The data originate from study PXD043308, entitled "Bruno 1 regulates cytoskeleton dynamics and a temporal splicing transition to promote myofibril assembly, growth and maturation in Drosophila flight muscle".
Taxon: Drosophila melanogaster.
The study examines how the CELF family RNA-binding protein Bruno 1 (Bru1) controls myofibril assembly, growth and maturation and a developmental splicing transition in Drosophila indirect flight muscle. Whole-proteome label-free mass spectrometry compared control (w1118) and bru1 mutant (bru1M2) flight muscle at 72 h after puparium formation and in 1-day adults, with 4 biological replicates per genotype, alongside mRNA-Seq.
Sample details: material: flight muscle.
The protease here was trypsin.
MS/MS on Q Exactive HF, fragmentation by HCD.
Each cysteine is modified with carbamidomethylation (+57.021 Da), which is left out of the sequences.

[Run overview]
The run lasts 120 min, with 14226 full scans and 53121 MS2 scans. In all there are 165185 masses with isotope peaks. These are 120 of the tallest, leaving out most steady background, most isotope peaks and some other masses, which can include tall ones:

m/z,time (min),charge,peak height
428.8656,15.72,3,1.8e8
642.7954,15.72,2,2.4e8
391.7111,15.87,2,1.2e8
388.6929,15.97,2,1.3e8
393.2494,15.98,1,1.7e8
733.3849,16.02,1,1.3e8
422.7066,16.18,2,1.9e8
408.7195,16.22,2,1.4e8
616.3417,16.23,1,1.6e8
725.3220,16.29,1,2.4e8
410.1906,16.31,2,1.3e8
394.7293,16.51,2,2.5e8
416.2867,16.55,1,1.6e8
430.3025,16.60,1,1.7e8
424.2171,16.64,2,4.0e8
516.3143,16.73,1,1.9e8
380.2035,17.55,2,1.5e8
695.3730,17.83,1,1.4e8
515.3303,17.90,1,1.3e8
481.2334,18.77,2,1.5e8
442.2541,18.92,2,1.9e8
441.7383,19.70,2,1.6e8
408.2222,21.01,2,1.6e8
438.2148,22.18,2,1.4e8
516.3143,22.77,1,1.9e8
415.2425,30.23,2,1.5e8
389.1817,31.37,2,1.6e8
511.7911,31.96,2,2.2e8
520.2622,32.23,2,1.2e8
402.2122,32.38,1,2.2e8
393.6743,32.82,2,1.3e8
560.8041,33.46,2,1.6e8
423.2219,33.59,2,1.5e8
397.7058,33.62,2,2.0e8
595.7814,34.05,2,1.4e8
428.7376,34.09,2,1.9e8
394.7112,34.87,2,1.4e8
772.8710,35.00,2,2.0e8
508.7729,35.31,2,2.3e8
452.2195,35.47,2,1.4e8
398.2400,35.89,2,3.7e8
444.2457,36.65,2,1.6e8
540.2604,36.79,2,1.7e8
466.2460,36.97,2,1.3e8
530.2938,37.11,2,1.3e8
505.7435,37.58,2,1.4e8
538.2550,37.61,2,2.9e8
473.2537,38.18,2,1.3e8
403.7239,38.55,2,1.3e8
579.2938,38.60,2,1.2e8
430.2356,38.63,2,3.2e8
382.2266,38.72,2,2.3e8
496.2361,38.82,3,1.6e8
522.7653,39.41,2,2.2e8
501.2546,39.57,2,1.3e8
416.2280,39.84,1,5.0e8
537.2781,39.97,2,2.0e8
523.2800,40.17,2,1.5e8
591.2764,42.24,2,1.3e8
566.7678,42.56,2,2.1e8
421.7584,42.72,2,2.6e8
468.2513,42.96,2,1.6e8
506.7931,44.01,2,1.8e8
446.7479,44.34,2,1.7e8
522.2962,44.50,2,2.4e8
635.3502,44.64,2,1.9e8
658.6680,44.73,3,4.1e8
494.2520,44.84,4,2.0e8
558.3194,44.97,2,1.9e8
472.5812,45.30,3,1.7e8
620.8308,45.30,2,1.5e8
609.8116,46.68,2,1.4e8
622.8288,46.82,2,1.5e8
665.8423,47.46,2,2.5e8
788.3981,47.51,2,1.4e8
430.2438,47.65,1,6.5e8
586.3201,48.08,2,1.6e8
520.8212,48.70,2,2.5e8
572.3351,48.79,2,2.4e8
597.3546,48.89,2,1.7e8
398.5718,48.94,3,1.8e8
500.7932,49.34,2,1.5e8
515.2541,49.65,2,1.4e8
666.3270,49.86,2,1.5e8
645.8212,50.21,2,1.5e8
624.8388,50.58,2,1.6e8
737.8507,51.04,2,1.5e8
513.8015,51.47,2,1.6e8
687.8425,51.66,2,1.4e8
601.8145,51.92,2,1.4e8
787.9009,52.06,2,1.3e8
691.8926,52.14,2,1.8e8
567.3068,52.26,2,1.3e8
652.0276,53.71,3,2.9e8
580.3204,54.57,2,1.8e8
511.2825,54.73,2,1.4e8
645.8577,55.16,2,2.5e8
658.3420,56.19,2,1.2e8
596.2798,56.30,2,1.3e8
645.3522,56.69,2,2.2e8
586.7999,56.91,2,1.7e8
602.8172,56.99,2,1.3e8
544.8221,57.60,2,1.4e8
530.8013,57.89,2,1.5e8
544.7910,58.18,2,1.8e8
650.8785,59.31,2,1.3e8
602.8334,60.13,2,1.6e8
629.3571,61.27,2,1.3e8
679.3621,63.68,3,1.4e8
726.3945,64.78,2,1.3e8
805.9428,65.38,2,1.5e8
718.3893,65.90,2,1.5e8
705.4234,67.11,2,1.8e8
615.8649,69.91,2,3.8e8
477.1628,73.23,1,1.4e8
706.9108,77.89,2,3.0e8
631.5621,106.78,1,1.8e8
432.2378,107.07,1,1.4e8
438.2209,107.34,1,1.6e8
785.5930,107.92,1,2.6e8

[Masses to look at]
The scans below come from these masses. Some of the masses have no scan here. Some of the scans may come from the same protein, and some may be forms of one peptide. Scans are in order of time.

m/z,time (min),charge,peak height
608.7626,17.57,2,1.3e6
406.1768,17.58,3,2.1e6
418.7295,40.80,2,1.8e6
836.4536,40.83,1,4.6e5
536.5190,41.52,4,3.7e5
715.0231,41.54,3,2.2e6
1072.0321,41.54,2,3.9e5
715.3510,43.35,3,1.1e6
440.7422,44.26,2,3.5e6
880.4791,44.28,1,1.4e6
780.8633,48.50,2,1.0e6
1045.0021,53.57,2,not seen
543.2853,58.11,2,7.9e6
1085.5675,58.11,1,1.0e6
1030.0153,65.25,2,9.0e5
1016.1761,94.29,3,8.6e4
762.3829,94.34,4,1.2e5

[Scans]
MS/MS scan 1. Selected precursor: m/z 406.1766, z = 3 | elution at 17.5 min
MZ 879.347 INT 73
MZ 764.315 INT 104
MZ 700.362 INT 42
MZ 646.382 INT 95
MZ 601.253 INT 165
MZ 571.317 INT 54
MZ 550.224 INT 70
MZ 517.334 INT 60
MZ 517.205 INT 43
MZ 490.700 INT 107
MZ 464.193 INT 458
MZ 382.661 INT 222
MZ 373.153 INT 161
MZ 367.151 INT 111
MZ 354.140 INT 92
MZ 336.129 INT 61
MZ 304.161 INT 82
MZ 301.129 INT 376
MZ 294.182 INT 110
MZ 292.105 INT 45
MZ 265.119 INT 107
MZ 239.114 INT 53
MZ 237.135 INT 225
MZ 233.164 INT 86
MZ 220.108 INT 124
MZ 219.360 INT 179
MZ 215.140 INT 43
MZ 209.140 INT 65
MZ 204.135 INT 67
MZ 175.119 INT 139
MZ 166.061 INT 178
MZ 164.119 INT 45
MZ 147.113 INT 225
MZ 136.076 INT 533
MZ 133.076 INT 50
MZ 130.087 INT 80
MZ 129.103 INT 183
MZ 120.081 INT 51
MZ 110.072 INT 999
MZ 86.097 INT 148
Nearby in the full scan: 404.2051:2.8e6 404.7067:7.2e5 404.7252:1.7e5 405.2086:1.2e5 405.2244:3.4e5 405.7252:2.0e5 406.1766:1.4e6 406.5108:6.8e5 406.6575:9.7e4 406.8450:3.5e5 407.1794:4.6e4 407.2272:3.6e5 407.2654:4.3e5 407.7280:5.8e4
Best match: VHTDYHCER - 99%
Protein: Protein Obscurin (Obsc, A8DYP0)
Marked peaks: y1 +R at 175.119; y2 +E at 304.161; y3 +C at 464.193; y4 +H at 601.253; y4^2 at 301.129; y5 +Y at 764.315; y5^2 at 382.661; y6 +D at 879.347; y7^2 +T at 490.700; y8^3 +H at 373.153; b2 +VH at 237.135; y8-H2O^2 at 550.224; a2 at 209.140; HT internal at 239.114; HTD-H2O internal at 336.129; HTD internal at 354.140; HTDY internal at 517.205; Imm-H at 110.072; Imm-Y at 136.076

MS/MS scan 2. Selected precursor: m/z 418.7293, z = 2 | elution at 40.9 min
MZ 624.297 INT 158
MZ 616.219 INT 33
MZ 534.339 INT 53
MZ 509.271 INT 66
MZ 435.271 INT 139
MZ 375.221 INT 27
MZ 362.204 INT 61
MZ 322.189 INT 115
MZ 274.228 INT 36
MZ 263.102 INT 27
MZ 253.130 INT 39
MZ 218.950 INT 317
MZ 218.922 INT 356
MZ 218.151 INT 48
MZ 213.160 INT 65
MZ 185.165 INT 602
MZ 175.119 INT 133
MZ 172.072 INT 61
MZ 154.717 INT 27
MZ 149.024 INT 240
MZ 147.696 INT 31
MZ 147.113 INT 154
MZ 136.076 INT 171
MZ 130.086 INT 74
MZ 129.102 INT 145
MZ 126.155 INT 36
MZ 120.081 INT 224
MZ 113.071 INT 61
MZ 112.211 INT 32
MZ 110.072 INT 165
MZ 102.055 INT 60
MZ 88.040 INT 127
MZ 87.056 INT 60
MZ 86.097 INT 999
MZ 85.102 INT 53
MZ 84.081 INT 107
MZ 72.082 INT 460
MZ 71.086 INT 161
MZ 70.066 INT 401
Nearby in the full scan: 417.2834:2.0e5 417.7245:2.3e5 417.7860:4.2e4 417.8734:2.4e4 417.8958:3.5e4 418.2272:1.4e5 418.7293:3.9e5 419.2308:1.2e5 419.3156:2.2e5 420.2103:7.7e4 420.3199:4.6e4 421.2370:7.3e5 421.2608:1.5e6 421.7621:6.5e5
Best match: LVDFGSAK - 99%
Protein: Protein Obscurin (Obsc, A8DYP0)
Marked peaks: y1 +K at 147.113; y2 +A at 218.151; y4 +GS at 362.204; y5 +F at 509.271; y6 +D at 624.297; b2 +LV at 213.160; y1-H2O at 129.102; y1-NH3 at 130.086; a2 at 185.165; DF internal at 263.102; Imm-V at 72.082; Imm-K-NH3 at 84.081; Imm-L/I at 86.097; Imm-D at 88.040; Imm-F at 120.081

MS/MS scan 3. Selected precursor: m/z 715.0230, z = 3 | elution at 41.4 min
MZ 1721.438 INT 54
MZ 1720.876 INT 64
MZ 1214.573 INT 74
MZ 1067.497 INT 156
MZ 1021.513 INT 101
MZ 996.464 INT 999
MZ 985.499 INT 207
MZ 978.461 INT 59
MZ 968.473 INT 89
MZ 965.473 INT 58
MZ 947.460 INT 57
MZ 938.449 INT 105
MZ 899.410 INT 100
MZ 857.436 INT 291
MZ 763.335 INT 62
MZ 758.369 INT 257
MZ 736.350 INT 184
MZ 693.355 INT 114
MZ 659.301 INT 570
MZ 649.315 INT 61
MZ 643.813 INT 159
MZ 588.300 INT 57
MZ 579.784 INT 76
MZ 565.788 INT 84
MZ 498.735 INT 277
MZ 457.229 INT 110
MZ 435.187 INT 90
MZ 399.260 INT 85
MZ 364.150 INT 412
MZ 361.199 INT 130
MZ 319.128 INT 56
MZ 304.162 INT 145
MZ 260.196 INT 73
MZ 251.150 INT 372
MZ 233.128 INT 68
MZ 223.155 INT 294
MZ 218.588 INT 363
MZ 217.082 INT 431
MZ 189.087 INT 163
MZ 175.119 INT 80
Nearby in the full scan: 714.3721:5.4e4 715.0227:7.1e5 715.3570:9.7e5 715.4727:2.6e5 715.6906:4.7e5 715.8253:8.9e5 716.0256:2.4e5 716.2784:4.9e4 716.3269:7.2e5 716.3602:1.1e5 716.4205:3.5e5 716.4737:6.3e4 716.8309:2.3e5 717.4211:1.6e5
Best match: HLQQLTENGHQVVPEEER - 99%
Protein: Protein Obscurin (Obsc, A8DYP0)
Marked peaks: y1 +R at 175.119; y2 +E at 304.162; y5 +PEE at 659.301; y6 +V at 758.369; y7 +V at 857.436; y8 +Q at 985.499; b2 +HL at 251.150; b6^2 at 361.199; b9 +ENG at 1021.513; b10^2 +H at 579.784; b11^2 +Q at 643.813; b12^2 +V at 693.355; y8-NH3 at 968.473; y16-NH3^2 at 938.449; b8-NH3 at 947.460; a2 at 223.155
Likely interfering peptide: SEFAPYSSEQASK (2+, m/z 715.82): b2 at 217.082; b3 at 364.150; b4 at 435.187; y6 at 649.315; y7 at 736.350; y8 at 899.410; y9 at 996.464; y10 at 1067.497; y11 at 1214.573

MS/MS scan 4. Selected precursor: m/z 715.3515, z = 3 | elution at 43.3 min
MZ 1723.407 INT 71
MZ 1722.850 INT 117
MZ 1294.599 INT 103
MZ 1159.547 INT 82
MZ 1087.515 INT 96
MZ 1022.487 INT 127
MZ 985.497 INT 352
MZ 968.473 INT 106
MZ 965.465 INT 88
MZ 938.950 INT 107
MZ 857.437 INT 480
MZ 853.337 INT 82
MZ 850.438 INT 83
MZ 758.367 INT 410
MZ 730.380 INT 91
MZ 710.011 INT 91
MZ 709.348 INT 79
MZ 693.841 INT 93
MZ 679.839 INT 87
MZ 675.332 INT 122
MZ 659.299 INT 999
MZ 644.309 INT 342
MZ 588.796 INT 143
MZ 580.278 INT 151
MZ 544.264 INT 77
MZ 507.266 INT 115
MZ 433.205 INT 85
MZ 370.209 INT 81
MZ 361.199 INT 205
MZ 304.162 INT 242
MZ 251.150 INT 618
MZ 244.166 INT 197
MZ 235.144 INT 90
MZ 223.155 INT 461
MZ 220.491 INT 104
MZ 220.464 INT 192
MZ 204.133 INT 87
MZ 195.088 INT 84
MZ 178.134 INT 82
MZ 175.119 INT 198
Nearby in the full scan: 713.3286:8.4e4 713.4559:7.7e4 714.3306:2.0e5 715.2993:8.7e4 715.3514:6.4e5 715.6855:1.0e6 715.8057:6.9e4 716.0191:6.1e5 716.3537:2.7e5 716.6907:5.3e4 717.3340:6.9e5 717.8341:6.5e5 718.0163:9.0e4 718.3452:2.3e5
Against scan 3, the neutral mass is about 0.99 Da heavier. Recurring here: scan 3's b2, b6^2, y1, y2, y5, y6, y7 and y8. Shifted by that mass, divided by the ion's charge: that scan's b9 to 1022.487, b10^2 to 580.278, b11^2 to 644.309, b12^2 to 693.841.
Best match: HLQQLTEN(deam)GHQVVPEEER - 99%
Protein: Protein Obscurin (Obsc, A8DYP0)
Marked peaks: y1 +R at 175.119; y2 +E at 304.162; y3 +E at 433.205; y5 +PE at 659.299; y6 +V at 758.367; y7 +V at 857.437; y8 +Q at 985.497; y11 +N(deam)GH at 1294.599; b2 +HL at 251.150; b4 +QQ at 507.266; b6^2 +LT at 361.199; b7 +E at 850.438; b8 +N(deam) at 965.465; b9 +G at 1022.487; b10 +H at 1159.547; b10^2 at 580.278; b11^2 +Q at 644.309; b12^2 +V at 693.841; y8-NH3 at 968.473; a2 at 223.155; precursor-H2O^3 at 709.348; GH internal at 195.088; LQQ internal at 370.209

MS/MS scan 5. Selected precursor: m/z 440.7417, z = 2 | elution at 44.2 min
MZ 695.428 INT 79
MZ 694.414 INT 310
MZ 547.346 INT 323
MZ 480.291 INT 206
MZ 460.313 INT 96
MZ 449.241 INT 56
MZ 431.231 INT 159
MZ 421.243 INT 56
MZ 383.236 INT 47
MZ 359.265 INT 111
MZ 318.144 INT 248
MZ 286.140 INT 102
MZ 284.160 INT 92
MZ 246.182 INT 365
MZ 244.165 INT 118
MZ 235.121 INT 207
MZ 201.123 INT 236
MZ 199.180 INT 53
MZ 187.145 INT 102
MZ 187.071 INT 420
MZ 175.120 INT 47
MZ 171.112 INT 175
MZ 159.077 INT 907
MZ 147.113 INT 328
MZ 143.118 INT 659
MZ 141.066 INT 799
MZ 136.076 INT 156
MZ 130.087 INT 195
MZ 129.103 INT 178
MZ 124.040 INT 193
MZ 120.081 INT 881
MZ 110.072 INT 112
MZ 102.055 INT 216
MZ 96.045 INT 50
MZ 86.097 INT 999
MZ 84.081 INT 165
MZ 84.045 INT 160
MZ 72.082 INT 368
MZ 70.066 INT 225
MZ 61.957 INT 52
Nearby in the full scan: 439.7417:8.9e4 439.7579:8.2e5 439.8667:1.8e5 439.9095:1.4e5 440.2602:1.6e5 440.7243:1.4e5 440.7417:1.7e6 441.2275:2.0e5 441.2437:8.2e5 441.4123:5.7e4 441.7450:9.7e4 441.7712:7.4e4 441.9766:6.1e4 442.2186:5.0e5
Best match: GEFSTIVK - 99%
Protein: Protein Obscurin (Obsc, A8DYP0)
Marked peaks: y1 +K at 147.113; y2 +V at 246.182; y3 +I at 359.265; y4 +T at 460.313; y5 +S at 547.346; y6 +F at 694.414; b2 +GE at 187.071; y1-H2O at 129.103; y1-NH3 at 130.087; a2 at 159.077; FSTI internal at 449.241; Imm-V at 72.082; Imm-E-H2O at 84.045; Imm-K-NH3 at 84.081; Imm-L/I at 86.097; Imm-E at 102.055; Imm-F at 120.081

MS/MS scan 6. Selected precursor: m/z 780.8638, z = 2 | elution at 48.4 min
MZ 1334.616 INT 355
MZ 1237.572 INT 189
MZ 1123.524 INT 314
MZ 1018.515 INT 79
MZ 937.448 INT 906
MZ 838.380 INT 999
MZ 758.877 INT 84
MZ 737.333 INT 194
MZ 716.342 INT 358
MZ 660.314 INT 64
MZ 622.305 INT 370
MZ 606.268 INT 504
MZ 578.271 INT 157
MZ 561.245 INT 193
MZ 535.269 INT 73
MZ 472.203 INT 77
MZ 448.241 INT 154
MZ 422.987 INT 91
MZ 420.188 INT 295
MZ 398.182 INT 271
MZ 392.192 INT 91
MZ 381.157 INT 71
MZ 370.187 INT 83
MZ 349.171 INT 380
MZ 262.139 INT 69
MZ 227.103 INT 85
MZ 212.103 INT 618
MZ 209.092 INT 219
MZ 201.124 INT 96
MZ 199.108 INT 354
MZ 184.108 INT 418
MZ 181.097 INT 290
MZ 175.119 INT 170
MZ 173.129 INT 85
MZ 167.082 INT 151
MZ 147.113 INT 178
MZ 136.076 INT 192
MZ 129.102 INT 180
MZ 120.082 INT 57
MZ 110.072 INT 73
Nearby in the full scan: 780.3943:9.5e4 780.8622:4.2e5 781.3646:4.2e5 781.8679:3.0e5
Best match: EPPNWVTDSSVSDK - 99%
Protein: Protein Obscurin (Obsc, A8DYP0)
Marked peaks: y1 +K at 147.113; y2 +D at 262.139; y3 +S at 349.171; y4 +V at 448.241; y5 +S at 535.269; y6 +S at 622.305; y7 +D at 737.333; y8 +T at 838.380; y9 +V at 937.448; y10 +W at 1123.524; y11 +N at 1237.572; y12 +P at 1334.616; y13^2 +P at 716.342; b2 +EP at 227.103; y1-H2O at 129.102; b2-H2O at 209.092; b4-H2O at 420.188; b5-H2O at 606.268; a2 at 199.108; VT-CO internal at 173.129; PN-CO internal at 184.108; VT internal at 201.124; PN internal at 212.103; PNW internal at 398.182

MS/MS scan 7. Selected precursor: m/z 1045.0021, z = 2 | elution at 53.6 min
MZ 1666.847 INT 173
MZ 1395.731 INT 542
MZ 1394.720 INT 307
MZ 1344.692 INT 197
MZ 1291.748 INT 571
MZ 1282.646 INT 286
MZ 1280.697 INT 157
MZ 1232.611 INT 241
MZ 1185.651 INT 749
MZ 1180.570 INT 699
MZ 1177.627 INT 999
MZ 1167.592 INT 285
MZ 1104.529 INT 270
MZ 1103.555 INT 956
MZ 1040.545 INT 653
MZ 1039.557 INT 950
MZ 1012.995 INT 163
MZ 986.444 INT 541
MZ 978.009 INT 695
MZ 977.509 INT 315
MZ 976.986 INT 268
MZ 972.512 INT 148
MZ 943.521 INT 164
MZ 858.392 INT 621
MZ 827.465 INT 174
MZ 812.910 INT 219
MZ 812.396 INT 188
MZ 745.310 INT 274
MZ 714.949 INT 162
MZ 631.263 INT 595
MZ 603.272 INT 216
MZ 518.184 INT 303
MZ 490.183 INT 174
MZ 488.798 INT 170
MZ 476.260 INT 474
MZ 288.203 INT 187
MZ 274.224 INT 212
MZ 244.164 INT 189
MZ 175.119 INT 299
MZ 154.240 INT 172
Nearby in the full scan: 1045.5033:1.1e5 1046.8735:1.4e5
Best match: GYCHLNIQPDNVVM(ox)ASVR - 90%
Protein: Protein Obscurin (Obsc, A8DYP0)
Marked peaks: y1 +R at 175.119; y10 at 1103.555; y12 +IQ at 1344.692; b4 at 518.184; b5 +L at 631.263; b6 +N at 745.310; b7 +I at 858.392; b8 +Q at 986.444; y10-CH4SO at 1039.557; y12-CH4SO at 1280.697; a4 at 490.183; a5 at 603.272

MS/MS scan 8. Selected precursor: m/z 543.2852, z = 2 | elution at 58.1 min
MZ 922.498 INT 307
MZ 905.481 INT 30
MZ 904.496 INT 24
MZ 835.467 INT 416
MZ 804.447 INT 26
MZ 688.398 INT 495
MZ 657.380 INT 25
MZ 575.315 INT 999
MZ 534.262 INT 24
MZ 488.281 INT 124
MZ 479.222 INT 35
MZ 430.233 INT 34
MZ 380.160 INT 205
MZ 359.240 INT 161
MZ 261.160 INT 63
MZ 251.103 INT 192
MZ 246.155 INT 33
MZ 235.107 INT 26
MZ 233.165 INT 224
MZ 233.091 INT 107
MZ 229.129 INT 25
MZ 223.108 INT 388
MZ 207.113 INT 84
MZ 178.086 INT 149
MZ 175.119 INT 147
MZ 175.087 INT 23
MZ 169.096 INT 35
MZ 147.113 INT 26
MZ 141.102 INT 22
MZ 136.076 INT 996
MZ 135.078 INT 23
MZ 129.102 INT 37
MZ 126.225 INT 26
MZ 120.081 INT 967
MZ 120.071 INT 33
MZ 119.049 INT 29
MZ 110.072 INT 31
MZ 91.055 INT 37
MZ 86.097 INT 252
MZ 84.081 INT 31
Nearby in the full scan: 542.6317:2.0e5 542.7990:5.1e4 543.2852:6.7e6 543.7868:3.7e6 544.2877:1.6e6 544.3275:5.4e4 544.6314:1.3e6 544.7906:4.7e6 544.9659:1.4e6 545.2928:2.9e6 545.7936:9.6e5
Best match: YSFISEIAR - 99%
Protein: Protein Obscurin (Obsc, A8DYP0)
Marked peaks: y1 +R at 175.119; y2 +A at 246.155; y3 +I at 359.240; y4 +E at 488.281; y5 +S at 575.315; y6 +I at 688.398; y7 +F at 835.467; y8 +S at 922.498; b2 +YS at 251.103; y2-NH3 at 229.129; y8-H2O at 904.496; b2-H2O at 233.091; b3-H2O at 380.160; a2 at 223.108; SF-CO internal at 207.113; FI-CO internal at 233.165; SF internal at 235.107; FI internal at 261.160; Imm-L/I at 86.097; Imm-F at 120.081; Imm-Y at 136.076

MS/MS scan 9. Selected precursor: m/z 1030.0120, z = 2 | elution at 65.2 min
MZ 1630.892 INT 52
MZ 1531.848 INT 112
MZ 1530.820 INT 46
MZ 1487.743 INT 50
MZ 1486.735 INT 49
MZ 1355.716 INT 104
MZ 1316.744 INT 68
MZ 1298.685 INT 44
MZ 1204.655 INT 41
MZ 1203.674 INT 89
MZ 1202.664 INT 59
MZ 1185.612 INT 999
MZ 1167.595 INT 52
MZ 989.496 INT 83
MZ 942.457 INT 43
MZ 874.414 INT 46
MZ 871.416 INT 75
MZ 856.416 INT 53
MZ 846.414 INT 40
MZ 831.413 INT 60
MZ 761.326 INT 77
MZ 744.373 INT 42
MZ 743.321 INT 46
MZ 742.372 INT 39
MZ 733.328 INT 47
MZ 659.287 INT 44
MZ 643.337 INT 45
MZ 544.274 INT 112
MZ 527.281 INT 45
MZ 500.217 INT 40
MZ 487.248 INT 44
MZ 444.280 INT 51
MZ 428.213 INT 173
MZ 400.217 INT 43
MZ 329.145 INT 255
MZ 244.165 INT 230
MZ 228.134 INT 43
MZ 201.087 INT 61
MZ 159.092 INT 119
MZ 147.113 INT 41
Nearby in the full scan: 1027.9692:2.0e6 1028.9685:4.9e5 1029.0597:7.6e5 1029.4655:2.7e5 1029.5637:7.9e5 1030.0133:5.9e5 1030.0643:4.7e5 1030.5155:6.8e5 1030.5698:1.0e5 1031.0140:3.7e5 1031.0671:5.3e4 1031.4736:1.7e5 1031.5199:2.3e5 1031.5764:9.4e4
Best match: IGWSEMGIPVSASTVGGDAPK - 99%
Protein: Protein Obscurin (Obsc, A8DYP0)
Marked peaks: y1 +K at 147.113; y2 +P at 244.165; y5 +GDA at 487.248; y6 +G at 544.274; y7 +V at 643.337; y9 +ST at 831.413; y11 +SA at 989.496; y13 +PV at 1185.612; y14 +I at 1298.685; y15 +G at 1355.716; y16 +M at 1486.735; b7 at 761.326; b8 +I at 874.414; y13-H2O at 1167.595; b7-H2O at 743.321; b8-H2O at 856.416; a7 at 733.328; a8 at 846.414; VGGD internal at 329.145; Imm-W at 159.092; y16 isotope at 1487.743

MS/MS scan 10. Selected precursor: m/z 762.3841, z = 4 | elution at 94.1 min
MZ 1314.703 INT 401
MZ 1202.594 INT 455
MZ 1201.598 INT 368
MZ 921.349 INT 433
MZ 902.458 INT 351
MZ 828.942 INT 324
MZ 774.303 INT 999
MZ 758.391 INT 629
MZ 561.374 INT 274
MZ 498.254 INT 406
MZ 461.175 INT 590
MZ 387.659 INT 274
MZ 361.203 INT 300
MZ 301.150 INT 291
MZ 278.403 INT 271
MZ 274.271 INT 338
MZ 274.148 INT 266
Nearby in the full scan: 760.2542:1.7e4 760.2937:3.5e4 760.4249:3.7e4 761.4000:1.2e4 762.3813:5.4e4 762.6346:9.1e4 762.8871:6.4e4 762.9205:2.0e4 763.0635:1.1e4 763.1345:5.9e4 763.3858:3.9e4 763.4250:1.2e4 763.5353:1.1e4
Best match: HEYSEQM(ox)VATVVTQLLDALQYLHWR - 90%
Protein: Protein Obscurin (Obsc, A8DYP0)
Marked peaks: y2 +WR at 361.203; y3 +H at 498.254; y6 +QYL at 902.458; y9 +DAL at 1201.598; y10 +L at 1314.703; y13^2 +TQL at 828.942; b6 at 774.303; b6^2 at 387.659; b7 +M(ox) at 921.349; b7^2 at 461.175; y9 isotope at 1202.594

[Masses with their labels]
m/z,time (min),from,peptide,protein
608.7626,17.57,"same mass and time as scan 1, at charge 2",VHTDYHCER,Obsc
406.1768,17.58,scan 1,VHTDYHCER,Obsc
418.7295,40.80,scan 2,LVDFGSAK,Obsc
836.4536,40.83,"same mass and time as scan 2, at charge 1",LVDFGSAK,Obsc
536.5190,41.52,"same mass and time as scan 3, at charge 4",HLQQLTENGHQVVPEEER,Obsc
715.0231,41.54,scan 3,HLQQLTENGHQVVPEEER,Obsc
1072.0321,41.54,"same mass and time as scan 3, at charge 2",HLQQLTENGHQVVPEEER,Obsc
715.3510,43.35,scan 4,HLQQLTEN(deam)GHQVVPEEER,Obsc
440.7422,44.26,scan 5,GEFSTIVK,Obsc
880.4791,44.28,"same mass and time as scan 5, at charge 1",GEFSTIVK,Obsc
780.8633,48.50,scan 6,EPPNWVTDSSVSDK,Obsc
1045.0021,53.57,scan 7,GYCHLNIQPDNVVM(ox)ASVR,Obsc
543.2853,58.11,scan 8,YSFISEIAR,Obsc
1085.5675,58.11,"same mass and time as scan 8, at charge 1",YSFISEIAR,Obsc
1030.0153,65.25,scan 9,IGWSEMGIPVSASTVGGDAPK,Obsc
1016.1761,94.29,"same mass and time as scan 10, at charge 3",HEYSEQM(ox)VATVVTQLLDALQYLHWR,Obsc
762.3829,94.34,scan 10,HEYSEQM(ox)VATVVTQLLDALQYLHWR,Obsc

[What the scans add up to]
- Scans 1, 2, 3, 4, 5, 6, 7, 8, 9 and 10: 9 peptides of Protein Obscurin (Obsc, A8DYP0). These scans cover residues 3827-3847, 3856-3913, 3988-4030 and 4036-4043 of its 4218 residues.